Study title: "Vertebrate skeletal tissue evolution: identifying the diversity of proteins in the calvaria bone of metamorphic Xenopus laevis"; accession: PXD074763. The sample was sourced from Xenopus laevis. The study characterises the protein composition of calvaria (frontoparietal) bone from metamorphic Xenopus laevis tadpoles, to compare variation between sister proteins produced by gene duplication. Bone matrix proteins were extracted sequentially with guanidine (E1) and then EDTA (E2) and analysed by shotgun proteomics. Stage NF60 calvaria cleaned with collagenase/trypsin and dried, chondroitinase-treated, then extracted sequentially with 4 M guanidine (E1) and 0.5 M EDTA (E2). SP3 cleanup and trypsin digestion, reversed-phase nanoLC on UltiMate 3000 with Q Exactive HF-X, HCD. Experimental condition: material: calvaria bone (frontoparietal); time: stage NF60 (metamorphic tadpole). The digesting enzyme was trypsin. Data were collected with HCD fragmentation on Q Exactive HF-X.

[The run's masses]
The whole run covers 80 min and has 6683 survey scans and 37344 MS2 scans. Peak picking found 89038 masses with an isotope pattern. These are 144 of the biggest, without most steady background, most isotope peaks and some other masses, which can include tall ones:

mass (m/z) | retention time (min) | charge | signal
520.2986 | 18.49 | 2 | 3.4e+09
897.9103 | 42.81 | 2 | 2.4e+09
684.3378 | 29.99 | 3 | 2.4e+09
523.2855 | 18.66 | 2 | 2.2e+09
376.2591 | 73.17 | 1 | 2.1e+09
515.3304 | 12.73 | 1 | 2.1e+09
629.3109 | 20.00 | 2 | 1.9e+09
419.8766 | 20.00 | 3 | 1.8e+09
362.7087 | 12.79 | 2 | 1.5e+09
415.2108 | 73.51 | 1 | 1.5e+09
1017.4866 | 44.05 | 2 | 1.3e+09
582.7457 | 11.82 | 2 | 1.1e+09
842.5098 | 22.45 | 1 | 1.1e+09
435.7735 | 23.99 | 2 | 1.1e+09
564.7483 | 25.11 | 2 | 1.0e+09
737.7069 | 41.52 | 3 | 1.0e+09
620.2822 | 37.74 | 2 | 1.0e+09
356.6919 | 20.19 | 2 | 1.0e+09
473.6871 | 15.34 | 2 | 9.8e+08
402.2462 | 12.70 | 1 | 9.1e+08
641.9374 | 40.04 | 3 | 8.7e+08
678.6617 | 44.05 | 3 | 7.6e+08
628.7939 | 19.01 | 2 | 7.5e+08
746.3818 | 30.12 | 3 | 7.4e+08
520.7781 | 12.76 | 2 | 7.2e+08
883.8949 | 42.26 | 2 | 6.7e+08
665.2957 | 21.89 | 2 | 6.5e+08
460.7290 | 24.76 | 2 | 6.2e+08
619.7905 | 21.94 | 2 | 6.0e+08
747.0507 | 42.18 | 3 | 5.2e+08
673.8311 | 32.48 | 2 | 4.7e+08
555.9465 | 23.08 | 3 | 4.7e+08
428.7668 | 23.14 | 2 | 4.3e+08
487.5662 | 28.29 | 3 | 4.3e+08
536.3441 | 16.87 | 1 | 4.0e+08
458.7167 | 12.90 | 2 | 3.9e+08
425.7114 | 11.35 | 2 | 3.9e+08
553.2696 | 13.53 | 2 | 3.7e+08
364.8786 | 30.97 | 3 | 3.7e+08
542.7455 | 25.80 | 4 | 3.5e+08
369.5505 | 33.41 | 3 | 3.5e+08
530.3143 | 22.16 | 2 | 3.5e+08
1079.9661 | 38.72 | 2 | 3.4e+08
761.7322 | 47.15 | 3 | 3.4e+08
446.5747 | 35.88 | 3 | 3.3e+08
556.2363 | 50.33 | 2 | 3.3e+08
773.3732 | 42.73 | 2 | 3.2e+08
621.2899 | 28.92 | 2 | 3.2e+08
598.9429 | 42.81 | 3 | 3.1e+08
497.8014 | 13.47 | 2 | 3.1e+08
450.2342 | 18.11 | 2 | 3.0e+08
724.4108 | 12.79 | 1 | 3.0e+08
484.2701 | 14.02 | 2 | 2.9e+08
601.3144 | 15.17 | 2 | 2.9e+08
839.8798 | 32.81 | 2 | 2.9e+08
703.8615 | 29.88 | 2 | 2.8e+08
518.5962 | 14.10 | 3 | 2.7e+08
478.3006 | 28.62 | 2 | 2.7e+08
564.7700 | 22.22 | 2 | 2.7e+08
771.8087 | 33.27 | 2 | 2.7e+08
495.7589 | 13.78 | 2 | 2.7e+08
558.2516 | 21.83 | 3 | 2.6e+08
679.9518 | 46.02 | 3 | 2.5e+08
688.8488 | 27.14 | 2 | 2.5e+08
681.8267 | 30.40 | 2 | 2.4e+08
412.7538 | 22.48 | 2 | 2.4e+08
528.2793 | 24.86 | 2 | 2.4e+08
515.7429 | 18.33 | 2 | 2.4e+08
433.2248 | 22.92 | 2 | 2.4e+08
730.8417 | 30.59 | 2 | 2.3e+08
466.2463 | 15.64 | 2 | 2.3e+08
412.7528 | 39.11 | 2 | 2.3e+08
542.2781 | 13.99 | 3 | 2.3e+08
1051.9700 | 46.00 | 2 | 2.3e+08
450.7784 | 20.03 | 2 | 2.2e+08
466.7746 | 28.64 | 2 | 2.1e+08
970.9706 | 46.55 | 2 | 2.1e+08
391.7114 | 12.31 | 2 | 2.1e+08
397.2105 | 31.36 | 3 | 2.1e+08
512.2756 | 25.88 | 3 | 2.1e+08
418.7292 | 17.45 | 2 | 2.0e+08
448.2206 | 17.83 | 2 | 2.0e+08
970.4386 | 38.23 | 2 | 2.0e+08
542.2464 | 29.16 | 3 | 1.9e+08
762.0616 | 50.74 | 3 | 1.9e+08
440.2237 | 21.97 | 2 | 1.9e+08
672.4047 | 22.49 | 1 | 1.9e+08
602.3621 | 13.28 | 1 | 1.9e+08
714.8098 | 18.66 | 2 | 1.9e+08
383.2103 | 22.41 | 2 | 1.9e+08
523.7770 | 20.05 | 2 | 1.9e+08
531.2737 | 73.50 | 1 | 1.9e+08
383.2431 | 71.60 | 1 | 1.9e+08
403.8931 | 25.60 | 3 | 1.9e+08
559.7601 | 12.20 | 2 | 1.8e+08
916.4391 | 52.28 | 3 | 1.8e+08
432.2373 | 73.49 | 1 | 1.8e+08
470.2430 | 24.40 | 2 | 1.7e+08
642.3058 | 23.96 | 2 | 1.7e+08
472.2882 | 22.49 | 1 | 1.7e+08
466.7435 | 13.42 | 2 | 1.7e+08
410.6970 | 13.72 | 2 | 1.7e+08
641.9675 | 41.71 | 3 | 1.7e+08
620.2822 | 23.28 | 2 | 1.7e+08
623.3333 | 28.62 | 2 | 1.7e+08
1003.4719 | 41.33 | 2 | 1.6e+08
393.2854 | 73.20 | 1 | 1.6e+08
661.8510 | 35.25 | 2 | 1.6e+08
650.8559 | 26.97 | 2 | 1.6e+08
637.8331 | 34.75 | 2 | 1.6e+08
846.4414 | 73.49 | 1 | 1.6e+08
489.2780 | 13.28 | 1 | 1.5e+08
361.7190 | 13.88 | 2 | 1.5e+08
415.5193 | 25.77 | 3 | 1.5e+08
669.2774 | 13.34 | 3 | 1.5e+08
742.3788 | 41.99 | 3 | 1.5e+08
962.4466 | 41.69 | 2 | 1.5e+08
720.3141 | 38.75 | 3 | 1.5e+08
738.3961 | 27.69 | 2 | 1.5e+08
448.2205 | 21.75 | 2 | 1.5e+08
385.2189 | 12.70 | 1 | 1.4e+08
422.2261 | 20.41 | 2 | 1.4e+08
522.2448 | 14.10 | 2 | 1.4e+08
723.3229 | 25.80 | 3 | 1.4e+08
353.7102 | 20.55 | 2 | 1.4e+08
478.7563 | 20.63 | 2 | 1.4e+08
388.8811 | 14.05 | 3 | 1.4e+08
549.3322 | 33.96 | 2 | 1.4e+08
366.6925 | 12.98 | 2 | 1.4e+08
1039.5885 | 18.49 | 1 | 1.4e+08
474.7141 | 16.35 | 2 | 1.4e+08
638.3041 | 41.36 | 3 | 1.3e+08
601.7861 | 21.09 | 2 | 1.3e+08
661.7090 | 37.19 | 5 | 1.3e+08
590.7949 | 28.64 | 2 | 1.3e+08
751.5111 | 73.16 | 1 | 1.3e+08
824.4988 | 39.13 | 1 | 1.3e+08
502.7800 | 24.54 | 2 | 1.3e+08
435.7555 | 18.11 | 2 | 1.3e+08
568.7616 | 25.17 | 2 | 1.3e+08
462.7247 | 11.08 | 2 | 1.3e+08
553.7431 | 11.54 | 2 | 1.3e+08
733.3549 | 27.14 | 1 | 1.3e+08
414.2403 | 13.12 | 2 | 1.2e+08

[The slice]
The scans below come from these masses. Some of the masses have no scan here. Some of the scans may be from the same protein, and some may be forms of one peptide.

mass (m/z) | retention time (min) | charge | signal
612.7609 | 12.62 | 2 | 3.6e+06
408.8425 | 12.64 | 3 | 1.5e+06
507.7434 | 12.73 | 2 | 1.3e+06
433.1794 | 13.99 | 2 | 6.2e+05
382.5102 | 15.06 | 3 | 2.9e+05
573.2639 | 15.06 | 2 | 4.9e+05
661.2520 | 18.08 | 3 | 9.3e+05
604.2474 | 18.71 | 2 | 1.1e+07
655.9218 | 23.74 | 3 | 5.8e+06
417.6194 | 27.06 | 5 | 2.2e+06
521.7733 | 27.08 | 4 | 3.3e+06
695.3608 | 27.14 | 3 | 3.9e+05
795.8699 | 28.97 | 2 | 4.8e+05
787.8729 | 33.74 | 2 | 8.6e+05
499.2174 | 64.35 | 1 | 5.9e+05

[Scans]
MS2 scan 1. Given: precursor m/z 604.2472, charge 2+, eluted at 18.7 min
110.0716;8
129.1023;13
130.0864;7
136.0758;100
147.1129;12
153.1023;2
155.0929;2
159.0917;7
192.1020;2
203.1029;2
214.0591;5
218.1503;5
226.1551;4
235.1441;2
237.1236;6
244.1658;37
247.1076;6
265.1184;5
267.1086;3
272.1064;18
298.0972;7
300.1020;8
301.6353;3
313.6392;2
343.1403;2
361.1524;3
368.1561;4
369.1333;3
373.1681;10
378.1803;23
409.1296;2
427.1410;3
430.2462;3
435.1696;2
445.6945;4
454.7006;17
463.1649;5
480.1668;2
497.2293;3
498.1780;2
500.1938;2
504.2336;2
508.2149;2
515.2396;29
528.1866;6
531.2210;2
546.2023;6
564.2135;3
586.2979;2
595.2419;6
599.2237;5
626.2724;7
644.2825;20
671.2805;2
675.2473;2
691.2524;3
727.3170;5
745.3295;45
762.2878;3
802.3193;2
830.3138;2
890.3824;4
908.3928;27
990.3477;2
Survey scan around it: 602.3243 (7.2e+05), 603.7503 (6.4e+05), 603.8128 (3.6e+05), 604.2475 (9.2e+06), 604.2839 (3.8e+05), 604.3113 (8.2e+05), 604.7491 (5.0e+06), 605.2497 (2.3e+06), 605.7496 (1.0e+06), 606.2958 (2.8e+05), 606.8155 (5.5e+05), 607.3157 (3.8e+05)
Top hit: C[Pyro-carbamidomethyl]GVYTEHC[Carbamidomethyl]AK
How sure: leaning
From: Insulin-like growth factor-binding protein 5 (igfbp5, Q90WV8), if the peptide is right
Fragment annotation: 110.07 = Imm-H, 129.10 = y1-H2O, 130.09 = y1-NH3, 136.08 = Imm-Y, 147.11 = y1, 218.15 = y2, 237.12 = int. YT-CO, 247.11 = int. YT-H2O, 265.12 = int. YT, 267.11 = int. EH, 272.11 = a3, 298.10 = int. HC[Carbamidomethyl], 300.10 = b3, 313.64 = y5-H2O++, 361.15 = y3-NH3, 368.16 = int. TEH, 369.13 = int. HC[Carbamidomethyl]A, 373.17 = y6++, 378.18 = y3, 409.13 = int. EHC[Carbamidomethyl]-H2O, 427.14 = int. EHC[Carbamidomethyl], 435.17 = a4, 445.69 = y7-H2O++, 454.70 = y7++, 463.16 = b4, 497.23 = y4-H2O, 498.18 = int. EHC[Carbamidomethyl]A, 504.23 = y8++, 515.24 = y4, 528.19 = int. TEHC[Carbamidomethyl], 531.22 = int. YTEH, 546.20 = b5-H2O, 564.21 = b5, 595.24 = parent-H2O++, 626.27 = y5-H2O, 644.28 = y5, 675.25 = b6-H2O, 727.32 = y6-H2O, 745.33 = y6, 802.32 = a7, 830.31 = b7, 890.38 = y7-H2O, 908.39 = y7, 990.35 = b8

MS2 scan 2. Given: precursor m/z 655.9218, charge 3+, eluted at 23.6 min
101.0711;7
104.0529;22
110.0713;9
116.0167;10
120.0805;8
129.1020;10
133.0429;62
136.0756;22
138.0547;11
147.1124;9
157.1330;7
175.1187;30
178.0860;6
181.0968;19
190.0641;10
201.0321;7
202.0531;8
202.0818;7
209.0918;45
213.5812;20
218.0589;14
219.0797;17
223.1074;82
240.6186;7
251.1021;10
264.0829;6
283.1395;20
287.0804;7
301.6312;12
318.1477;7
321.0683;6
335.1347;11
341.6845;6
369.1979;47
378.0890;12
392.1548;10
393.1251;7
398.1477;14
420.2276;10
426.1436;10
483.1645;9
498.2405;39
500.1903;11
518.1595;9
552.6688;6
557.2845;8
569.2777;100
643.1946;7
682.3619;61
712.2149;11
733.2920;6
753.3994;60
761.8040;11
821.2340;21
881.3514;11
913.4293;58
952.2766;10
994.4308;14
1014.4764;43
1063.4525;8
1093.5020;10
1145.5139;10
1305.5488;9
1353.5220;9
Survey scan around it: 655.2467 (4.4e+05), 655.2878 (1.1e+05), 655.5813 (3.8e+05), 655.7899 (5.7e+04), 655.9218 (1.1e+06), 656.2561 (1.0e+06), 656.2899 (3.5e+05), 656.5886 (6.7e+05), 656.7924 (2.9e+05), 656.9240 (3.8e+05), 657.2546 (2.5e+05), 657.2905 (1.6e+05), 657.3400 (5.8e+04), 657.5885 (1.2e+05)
Top hit: EPGC[Carbamidomethyl]GC[Carbamidomethyl]C[Carbamidomethyl]MTC[Carbamidomethyl]ALAEGHR
How sure: confident
From: Insulin-like growth factor-binding protein 5 (igfbp5, Q90WV8)
Fragment annotation: 104.05 = Imm-M, 110.07 = Imm-H, 133.04 = Imm-C(cam), 175.12 = y1, 190.06 = int. GC[Carbamidomethyl]-CO, 209.09 = b2-H2O, 218.06 = int. GC[Carbamidomethyl], 240.62 = y4-H2O++, 321.07 = int. C[Carbamidomethyl]C[Carbamidomethyl], 341.68 = y6++, 369.20 = y3, 378.09 = int. C[Carbamidomethyl]GC[Carbamidomethyl], 393.13 = int. C[Carbamidomethyl]MT, 426.14 = b4-H2O, 483.16 = b5-H2O, 498.24 = y4, 569.28 = y5, 643.19 = b6-H2O, 682.36 = y6, 733.29 = y12++, 753.40 = y7, 761.80 = y13++, 821.23 = b7, 913.43 = y8, 952.28 = b8, 1014.48 = y9, 1145.51 = y10, 1305.55 = y11

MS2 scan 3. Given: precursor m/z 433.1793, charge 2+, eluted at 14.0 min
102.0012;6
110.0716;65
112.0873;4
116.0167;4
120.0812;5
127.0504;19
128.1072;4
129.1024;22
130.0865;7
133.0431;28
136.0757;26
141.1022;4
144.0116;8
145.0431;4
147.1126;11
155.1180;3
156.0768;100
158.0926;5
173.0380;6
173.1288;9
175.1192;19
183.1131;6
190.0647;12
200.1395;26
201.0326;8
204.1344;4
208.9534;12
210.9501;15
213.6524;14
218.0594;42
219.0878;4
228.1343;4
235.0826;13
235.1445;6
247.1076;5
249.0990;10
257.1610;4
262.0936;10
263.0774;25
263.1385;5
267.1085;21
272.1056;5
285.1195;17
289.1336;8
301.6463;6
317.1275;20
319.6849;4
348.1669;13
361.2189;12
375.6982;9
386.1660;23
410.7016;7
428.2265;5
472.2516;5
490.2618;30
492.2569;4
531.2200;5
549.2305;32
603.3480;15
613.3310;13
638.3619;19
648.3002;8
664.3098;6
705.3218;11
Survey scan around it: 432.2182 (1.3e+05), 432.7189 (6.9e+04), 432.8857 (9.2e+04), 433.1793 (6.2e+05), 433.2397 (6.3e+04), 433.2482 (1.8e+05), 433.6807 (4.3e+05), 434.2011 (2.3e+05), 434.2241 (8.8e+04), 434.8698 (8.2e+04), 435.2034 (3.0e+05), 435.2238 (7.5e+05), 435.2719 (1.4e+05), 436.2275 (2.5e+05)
Top hit: C[Carbamidomethyl]GVYTEH
How sure: confident
From: Insulin-like growth factor-binding protein 5 (igfbp5, Q90WV8)
Fragment annotation: 110.07 = Imm-H, 133.04 = a1, 136.08 = Imm-Y, 156.08 = y1, 190.06 = a2, 218.06 = b2, 235.14 = int. VY-CO, 263.14 = int. VY, 267.11 = y2-H2O, 285.12 = y2, 289.13 = a3, 317.13 = b3, 386.17 = y3, 531.22 = y4-H2O, 549.23 = y4, 648.30 = y5, 705.32 = y6

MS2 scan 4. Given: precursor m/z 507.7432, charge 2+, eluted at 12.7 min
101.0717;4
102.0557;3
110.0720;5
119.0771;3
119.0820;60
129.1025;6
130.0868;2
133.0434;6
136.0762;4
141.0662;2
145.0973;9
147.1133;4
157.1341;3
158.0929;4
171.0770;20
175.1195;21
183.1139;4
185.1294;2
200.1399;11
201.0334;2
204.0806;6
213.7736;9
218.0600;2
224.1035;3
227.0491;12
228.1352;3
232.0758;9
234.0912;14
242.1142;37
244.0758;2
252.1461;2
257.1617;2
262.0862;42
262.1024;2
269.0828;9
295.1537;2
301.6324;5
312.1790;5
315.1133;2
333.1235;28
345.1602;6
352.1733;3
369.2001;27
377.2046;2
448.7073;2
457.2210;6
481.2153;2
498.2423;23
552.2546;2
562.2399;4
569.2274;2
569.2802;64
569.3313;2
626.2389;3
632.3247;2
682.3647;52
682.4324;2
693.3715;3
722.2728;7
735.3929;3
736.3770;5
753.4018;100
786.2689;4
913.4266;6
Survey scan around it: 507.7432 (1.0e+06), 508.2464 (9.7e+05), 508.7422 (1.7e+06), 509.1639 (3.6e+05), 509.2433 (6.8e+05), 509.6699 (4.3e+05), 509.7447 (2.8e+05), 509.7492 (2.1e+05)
Relative to scan 2, the neutral mass is about 951.27 Da lighter. Shared peaks include that scan's y1, y3, y4, y5, y6, y7 and y8.
Top hit: TC[Carbamidomethyl]ALAEGHR
How sure: confident
From: Insulin-like growth factor-binding protein 5 (igfbp5, Q90WV8)
Fragment annotation: 102.06 = Imm-E, 110.07 = Imm-H, 133.04 = Imm-C(cam), 157.13 = int. AL-CO, 158.09 = y1-NH3, 175.12 = y1, 185.13 = int. AL, 204.08 = int. C[Carbamidomethyl]A-CO, 232.08 = int. C[Carbamidomethyl]A, 234.09 = a2, 244.08 = b2-H2O, 262.09 = b2, 295.15 = y2-NH3, 312.18 = y2, 315.11 = b3-H2O, 333.12 = b3, 345.16 = int. C[Carbamidomethyl]AL, 352.17 = y3-NH3, 369.20 = y3, 377.20 = y7++, 448.71 = y8-NH3++, 457.22 = y8++, 481.22 = y4-NH3, 498.24 = y4, 552.25 = y5-NH3, 569.28 = y5, 682.36 = y6, 735.39 = y7-H2O, 736.38 = y7-NH3, 753.40 = y7, 913.43 = y8

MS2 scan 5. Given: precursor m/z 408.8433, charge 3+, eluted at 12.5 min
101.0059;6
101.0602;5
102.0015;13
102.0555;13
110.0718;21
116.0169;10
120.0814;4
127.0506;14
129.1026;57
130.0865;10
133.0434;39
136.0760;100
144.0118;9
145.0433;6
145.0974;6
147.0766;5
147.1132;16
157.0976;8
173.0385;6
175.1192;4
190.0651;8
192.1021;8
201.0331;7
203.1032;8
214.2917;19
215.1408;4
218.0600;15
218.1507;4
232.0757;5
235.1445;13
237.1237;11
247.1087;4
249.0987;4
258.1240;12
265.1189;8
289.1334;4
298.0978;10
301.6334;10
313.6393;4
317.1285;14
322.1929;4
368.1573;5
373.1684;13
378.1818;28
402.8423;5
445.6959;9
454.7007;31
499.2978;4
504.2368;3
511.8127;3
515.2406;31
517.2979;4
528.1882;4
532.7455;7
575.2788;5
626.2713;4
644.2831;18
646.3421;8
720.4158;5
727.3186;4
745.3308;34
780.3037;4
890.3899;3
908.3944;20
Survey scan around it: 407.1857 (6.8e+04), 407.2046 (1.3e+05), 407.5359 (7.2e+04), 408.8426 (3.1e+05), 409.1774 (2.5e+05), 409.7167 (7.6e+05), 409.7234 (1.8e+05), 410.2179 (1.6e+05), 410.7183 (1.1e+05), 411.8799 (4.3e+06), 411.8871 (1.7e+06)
Relative to scan 3, the neutral mass is about 359.16 Da heavier. Recurring here: scan 3's b2 and b3. Shifted by that mass: that scan's y1 to 515.24 (y4 here), y2 to 644.28 (y5 here), y3 to 745.33 (y6 here), y4 to 908.39 (y7 here).
Top hit: C[Carbamidomethyl]GVYTEHC[Carbamidomethyl]AK
How sure: confident
From: Insulin-like growth factor-binding protein 5 (igfbp5, Q90WV8)
Fragment annotation: 102.06 = Imm-E, 110.07 = Imm-H, 129.10 = y1-H2O, 130.09 = y1-NH3, 133.04 = a1, 136.08 = Imm-Y, 147.11 = y1, 157.10 = int. GV, 190.07 = a2, 218.06 = b2, 218.15 = y2, 232.08 = int. C[Carbamidomethyl]A, 237.12 = int. YT-CO, 247.11 = int. YT-H2O, 258.12 = y4++, 265.12 = int. YT, 289.13 = a3, 298.10 = int. HC[Carbamidomethyl], 313.64 = y5-H2O++, 317.13 = b3, 368.16 = int. TEH, 373.17 = y6++, 378.18 = y3, 402.84 = parent-H2O+++, 445.70 = y7-H2O++, 454.70 = y7++, 504.24 = y8++, 515.24 = y4, 528.19 = int. TEHC[Carbamidomethyl], 532.75 = y9++, 626.27 = y5-H2O, 644.28 = y5, 727.32 = y6-H2O, 745.33 = y6, 890.39 = y7-H2O, 908.39 = y7

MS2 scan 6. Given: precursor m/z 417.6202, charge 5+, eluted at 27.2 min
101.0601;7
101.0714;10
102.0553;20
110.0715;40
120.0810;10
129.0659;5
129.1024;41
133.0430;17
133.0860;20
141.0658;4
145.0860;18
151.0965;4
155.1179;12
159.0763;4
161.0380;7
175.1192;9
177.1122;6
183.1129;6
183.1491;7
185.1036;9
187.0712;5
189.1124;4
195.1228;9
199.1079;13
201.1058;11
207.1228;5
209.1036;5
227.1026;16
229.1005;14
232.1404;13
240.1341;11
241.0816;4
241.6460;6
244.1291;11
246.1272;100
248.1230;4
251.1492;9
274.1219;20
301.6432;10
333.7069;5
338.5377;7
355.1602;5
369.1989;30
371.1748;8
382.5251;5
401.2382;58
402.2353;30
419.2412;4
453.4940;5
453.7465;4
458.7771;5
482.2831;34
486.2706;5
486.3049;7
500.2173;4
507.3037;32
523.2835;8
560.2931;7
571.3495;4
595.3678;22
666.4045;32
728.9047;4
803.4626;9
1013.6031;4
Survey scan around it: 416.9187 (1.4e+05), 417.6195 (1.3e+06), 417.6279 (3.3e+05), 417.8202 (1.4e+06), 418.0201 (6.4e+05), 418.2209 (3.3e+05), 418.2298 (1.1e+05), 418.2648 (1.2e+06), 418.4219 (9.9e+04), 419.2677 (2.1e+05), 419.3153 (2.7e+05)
Top hit: C[Carbamidomethyl]LPEQGEEKPLHALLHGR
How sure: confident
From: Insulin-like growth factor-binding protein 5 (igfbp5, Q90WV8)
Fragment annotation: 101.07 = Imm-Q, 102.06 = Imm-E, 110.07 = Imm-H, 133.04 = a1, 159.08 = int. GE-CO, 175.12 = y1, 185.10 = y3++, 187.07 = int. GE, 199.11 = int. PE-CO, 209.10 = int. HA, 227.10 = int. PE, 232.14 = y2, 241.65 = y4++, 246.13 = a2, 251.15 = int. LH, 274.12 = b2, 333.71 = y6++, 338.54 = y9+++, 355.16 = int. PEQ, 369.20 = y3, 371.17 = b3, 402.24 = y7++, 419.24 = int. PLHA, 458.78 = y8++, 482.28 = y4, 486.27 = y13+++, 500.22 = b4, 507.30 = y9++, 571.35 = y10++, 595.37 = y5, 666.40 = y6, 728.90 = y13++, 803.46 = y7, 1013.60 = y9

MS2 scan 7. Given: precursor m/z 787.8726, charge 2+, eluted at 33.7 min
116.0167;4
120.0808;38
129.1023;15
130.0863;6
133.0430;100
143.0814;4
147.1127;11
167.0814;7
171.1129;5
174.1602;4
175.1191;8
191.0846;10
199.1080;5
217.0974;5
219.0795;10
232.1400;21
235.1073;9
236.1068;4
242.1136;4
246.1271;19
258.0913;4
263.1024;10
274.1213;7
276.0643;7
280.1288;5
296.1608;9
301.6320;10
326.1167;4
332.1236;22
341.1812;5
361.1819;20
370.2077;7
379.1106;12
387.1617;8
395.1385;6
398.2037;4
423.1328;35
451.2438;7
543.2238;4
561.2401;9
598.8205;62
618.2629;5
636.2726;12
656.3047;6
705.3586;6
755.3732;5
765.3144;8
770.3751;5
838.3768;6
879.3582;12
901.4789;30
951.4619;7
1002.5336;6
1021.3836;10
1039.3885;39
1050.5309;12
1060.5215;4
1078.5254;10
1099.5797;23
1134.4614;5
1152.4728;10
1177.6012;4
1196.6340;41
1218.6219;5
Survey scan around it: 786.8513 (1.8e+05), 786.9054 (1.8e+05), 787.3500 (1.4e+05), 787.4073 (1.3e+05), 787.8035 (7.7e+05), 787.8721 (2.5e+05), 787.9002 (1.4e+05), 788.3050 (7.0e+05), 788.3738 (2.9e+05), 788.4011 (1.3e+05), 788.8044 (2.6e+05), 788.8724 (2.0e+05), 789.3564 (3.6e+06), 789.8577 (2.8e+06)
Top hit: SMC[Carbamidomethyl]PPTPVGC[Carbamidomethyl]ELVK
How sure: confident
From: Insulin-like growth factor-binding protein 5 (igfbp5, Q90WV8)
Fragment annotation: 129.10 = y1-H2O, 130.09 = y1-NH3, 133.04 = Imm-C(cam), 147.11 = y1, 191.08 = a2, 219.08 = b2, 296.16 = int. PPT, 379.11 = b3, 451.24 = y8++, 543.22 = int. PVGC[Carbamidomethyl]E, 598.82 = y11++, 656.30 = int. PVGC[Carbamidomethyl]EL, 705.36 = y6, 901.48 = y8, 1002.53 = y9, 1099.58 = y10, 1196.63 = y11

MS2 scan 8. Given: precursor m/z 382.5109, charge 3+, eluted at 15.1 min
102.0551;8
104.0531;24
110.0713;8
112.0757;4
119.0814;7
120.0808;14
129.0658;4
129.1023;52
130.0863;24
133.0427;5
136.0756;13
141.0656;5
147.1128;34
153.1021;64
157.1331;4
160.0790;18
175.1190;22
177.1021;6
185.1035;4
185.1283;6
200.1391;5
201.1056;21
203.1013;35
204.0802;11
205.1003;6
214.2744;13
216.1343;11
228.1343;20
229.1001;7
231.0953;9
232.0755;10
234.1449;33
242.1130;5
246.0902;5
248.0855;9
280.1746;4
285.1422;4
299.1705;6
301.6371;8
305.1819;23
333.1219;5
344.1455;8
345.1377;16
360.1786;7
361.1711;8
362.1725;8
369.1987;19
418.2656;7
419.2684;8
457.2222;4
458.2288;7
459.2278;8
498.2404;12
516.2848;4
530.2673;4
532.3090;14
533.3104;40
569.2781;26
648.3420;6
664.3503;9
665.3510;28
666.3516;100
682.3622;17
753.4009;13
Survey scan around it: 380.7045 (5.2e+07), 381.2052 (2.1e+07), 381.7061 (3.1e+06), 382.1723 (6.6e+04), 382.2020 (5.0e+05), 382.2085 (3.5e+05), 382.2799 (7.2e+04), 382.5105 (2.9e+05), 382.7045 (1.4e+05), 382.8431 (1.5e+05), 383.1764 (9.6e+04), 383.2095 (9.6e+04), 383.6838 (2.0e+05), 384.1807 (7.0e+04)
Compared with scan 4, the neutral mass is about 131.04 Da heavier. Recurring here: scan 4's y1, y3, y4, y5, y6, y7 and y8++.
Top hit: MTC[Carbamidomethyl]ALAEGHR
How sure: confident
From: Insulin-like growth factor-binding protein 5 (igfbp5, Q90WV8)
Fragment annotation: 102.06 = Imm-E, 104.05 = Imm-M, 110.07 = Imm-H, 133.04 = Imm-C(cam), 175.12 = y1, 185.10 = y3++, 205.10 = a2, 285.14 = y5++, 369.20 = y3, 457.22 = y8++, 498.24 = y4, 569.28 = y5, 664.35 = y6-H2O, 682.36 = y6, 753.40 = y7

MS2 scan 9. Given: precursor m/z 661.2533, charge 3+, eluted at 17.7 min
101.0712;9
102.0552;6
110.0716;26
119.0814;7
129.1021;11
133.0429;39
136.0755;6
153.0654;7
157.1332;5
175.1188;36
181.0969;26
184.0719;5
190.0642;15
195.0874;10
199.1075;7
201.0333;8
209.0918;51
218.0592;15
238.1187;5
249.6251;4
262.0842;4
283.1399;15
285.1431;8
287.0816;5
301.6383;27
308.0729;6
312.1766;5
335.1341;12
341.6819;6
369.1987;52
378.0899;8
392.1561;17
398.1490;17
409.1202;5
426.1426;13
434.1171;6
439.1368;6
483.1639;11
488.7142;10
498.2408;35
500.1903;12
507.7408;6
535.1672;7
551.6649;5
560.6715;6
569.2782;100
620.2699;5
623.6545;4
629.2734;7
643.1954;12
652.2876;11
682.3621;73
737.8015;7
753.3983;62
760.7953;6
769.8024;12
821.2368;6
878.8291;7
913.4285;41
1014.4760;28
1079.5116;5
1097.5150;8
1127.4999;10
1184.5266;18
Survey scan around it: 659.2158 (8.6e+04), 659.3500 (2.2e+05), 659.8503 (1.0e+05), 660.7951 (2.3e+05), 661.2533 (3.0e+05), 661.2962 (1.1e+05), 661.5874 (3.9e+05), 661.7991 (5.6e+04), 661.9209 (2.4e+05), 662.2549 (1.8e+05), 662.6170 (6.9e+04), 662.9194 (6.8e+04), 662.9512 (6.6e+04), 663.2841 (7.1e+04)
Relative to scan 2, this peptide measures about 15.99 Da heavier. The peaks in common include that scan's y3, y4, y5, y6, y6++, y7, y8 and y9. Shifted by that mass, divided by the ion's charge: scan 2's y13++ to 769.80.
Top hit: EPGC[Carbamidomethyl]GC[Carbamidomethyl]C[Carbamidomethyl]M[Oxidation]TC[Carbamidomethyl]ALAEGHR
How sure: confident
From: Insulin-like growth factor-binding protein 5 (igfbp5, Q90WV8)
Fragment annotation: 102.06 = a1, 110.07 = Imm-H, 133.04 = Imm-C(cam), 175.12 = y1, 190.06 = int. GC[Carbamidomethyl]-CO, 195.09 = int. GH, 199.11 = a2, 209.09 = b2-H2O, 218.06 = int. GC[Carbamidomethyl], 249.63 = y4++, 262.08 = int. TC[Carbamidomethyl], 285.14 = y5++, 308.07 = int. C[Carbamidomethyl]M[Oxidation], 312.18 = y2, 341.68 = y6++, 369.20 = y3, 378.09 = int. C[Carbamidomethyl]GC[Carbamidomethyl], 409.12 = int. C[Carbamidomethyl]M[Oxidation]T, 426.14 = b4-H2O, 483.16 = b5-H2O, 498.24 = y4, 507.74 = y9++, 569.28 = y5, 643.20 = b6-H2O, 682.36 = y6, 737.80 = y13-CH4SO++, 753.40 = y7, 760.80 = y13-H2O++, 769.80 = y13++, 821.24 = b7, 913.43 = y8, 1014.48 = y9, 1097.52 = y10-CH4SO

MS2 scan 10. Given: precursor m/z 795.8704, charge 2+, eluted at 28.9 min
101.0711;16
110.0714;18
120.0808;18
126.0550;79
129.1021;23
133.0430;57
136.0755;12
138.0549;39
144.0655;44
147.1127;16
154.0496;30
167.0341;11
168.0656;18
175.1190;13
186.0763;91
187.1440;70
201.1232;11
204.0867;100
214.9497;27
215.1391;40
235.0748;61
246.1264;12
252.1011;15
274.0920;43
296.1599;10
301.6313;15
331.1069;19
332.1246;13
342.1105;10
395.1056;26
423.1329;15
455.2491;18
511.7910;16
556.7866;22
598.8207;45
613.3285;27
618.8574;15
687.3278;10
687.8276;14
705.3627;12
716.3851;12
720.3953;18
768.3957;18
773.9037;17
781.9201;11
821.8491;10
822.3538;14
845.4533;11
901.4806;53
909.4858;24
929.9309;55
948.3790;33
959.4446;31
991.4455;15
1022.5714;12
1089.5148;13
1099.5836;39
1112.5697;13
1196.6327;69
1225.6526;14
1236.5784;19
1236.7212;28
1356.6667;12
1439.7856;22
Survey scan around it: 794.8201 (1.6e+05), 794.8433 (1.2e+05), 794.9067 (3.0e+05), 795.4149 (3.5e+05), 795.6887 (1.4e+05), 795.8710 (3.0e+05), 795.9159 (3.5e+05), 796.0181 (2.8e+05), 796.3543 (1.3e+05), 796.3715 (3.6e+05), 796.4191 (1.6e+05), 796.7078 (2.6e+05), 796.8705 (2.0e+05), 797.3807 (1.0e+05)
Relative to scan 7, this peptide measures about 16.00 Da heavier. The peaks in common include scan 7's y1, y6, y8, y10, y11 and y11++. Moved by the same mass: scan 7's b2 to 235.07, b3 to 395.11.
Top hit: SM[Oxidation]C[Carbamidomethyl]PPTPVGC[Carbamidomethyl]ELVK
How sure: fairly confident
From: Insulin-like growth factor-binding protein 5 (igfbp5, Q90WV8)
Fragment annotation: 129.10 = y1-H2O, 133.04 = Imm-C(cam), 147.11 = y1, 235.07 = b2, 331.11 = b3-CH4SO, 395.11 = b3, 598.82 = y11++, 705.36 = y6, 901.48 = y8, 1099.58 = y10, 1196.63 = y11, 1356.67 = y12

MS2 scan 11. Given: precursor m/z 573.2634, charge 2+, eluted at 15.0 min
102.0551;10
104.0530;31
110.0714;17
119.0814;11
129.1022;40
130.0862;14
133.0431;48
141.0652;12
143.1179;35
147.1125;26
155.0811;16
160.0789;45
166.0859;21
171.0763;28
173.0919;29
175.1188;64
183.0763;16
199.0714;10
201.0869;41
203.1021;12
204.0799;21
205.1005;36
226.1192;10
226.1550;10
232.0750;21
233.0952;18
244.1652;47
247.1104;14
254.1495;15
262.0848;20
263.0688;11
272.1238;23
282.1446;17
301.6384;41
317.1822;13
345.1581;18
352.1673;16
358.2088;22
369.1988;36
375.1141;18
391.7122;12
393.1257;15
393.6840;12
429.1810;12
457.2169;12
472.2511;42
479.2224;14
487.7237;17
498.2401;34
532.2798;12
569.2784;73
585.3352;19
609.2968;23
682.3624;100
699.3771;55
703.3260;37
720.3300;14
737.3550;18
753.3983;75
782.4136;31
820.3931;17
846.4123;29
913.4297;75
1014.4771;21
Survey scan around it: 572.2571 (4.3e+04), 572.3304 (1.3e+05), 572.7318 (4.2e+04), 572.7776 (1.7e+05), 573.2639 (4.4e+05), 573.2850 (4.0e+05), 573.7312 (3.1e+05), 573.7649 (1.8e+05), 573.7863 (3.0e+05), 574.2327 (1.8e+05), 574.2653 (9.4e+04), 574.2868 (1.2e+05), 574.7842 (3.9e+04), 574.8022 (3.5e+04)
Same neutral mass as scan 8, in a different charge state and at about the same time. The peaks in common include scan 8's y1, y3, y4, y5, y6, y7 and y8++.
Top hit: MTC[Carbamidomethyl]ALAEGHR
How sure: confident
From: Insulin-like growth factor-binding protein 5 (igfbp5, Q90WV8)
Fragment annotation: 102.06 = Imm-E, 104.05 = Imm-M, 110.07 = Imm-H, 133.04 = Imm-C(cam), 175.12 = y1, 205.10 = a2, 233.10 = b2, 345.16 = int. C[Carbamidomethyl]AL, 369.20 = y3, 375.11 = b3-H2O, 393.13 = b3, 457.22 = y8++, 498.24 = y4, 569.28 = y5, 682.36 = y6, 753.40 = y7, 913.43 = y8, 1014.48 = y9

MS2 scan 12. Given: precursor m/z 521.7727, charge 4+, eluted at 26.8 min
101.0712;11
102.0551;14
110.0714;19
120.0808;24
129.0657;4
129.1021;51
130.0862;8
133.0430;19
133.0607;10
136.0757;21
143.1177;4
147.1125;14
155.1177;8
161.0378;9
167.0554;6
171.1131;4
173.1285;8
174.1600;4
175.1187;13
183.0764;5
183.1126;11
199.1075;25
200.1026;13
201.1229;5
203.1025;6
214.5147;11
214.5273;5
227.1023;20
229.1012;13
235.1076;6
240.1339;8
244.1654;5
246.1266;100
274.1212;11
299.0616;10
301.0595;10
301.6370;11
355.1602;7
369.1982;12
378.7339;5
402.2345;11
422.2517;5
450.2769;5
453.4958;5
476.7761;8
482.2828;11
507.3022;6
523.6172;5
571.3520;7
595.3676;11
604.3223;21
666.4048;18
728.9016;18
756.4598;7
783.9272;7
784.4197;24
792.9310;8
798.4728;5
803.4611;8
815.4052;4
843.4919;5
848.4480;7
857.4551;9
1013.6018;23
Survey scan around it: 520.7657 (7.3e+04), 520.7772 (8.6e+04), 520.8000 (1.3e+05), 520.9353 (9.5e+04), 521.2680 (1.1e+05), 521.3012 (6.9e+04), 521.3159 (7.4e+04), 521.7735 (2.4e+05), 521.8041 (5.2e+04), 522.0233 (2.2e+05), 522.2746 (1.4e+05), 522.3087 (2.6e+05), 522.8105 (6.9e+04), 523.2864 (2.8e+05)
The same neutral mass as scan 6, at another charge and at about the same time. Recurring here: that scan's y5, y6, y7, y7++, y9, y9++, y10++ and y13++.
Top hit: C[Carbamidomethyl]LPEQGEEKPLHALLHGR
How sure: confident
From: Insulin-like growth factor-binding protein 5 (igfbp5, Q90WV8)
Fragment annotation: 101.07 = Imm-Q, 102.06 = Imm-E, 110.07 = Imm-H, 133.04 = a1, 175.12 = y1, 199.11 = int. PE-CO, 227.10 = int. PE, 246.13 = a2, 274.12 = b2, 355.16 = int. PEQ, 369.20 = y3, 402.23 = y7++, 453.50 = y16++++, 482.28 = y4, 507.30 = y9++, 571.35 = y10++, 595.37 = y5, 604.32 = y16+++, 666.40 = y6, 728.90 = y13++, 783.93 = y14-H2O++, 784.42 = y14-NH3++, 792.93 = y14++, 803.46 = y7, 848.45 = y15-H2O++, 857.46 = y15++, 1013.60 = y9

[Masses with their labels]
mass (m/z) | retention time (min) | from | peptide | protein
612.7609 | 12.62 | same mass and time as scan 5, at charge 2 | C[Carbamidomethyl]GVYTEHC[Carbamidomethyl]AK | igfbp5
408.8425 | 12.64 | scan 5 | C[Carbamidomethyl]GVYTEHC[Carbamidomethyl]AK | igfbp5
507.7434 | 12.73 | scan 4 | TC[Carbamidomethyl]ALAEGHR | igfbp5
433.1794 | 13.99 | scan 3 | C[Carbamidomethyl]GVYTEH | igfbp5
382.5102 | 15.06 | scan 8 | MTC[Carbamidomethyl]ALAEGHR | igfbp5
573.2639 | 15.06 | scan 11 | MTC[Carbamidomethyl]ALAEGHR | igfbp5
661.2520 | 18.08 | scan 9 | EPGC[Carbamidomethyl]GC[Carbamidomethyl]C[Carbamidomethyl]M[Oxidation]TC[Carbamidomethyl]ALAEGHR | igfbp5
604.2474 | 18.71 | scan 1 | C[Pyro-carbamidomethyl]GVYTEHC[Carbamidomethyl]AK (uncertain) | igfbp5, if the peptide is right
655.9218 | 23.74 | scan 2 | EPGC[Carbamidomethyl]GC[Carbamidomethyl]C[Carbamidomethyl]MTC[Carbamidomethyl]ALAEGHR | igfbp5
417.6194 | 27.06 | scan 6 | C[Carbamidomethyl]LPEQGEEKPLHALLHGR | igfbp5
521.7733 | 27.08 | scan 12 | C[Carbamidomethyl]LPEQGEEKPLHALLHGR | igfbp5
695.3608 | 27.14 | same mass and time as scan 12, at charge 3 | C[Carbamidomethyl]LPEQGEEKPLHALLHGR | igfbp5
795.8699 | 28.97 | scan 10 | SM[Oxidation]C[Carbamidomethyl]PPTPVGC[Carbamidomethyl]ELVK | igfbp5
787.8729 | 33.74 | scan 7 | SMC[Carbamidomethyl]PPTPVGC[Carbamidomethyl]ELVK | igfbp5
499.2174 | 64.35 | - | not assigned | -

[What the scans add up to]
- Scans 2, 3, 4, 5, 6, 7, 8, 9, 10, 11 and 12: 7 peptides of Insulin-like growth factor-binding protein 5 (igfbp5, Q90WV8). These scans cover residues 37-77 and 81-98 of its 265 residues. Scan 1 may belong here too.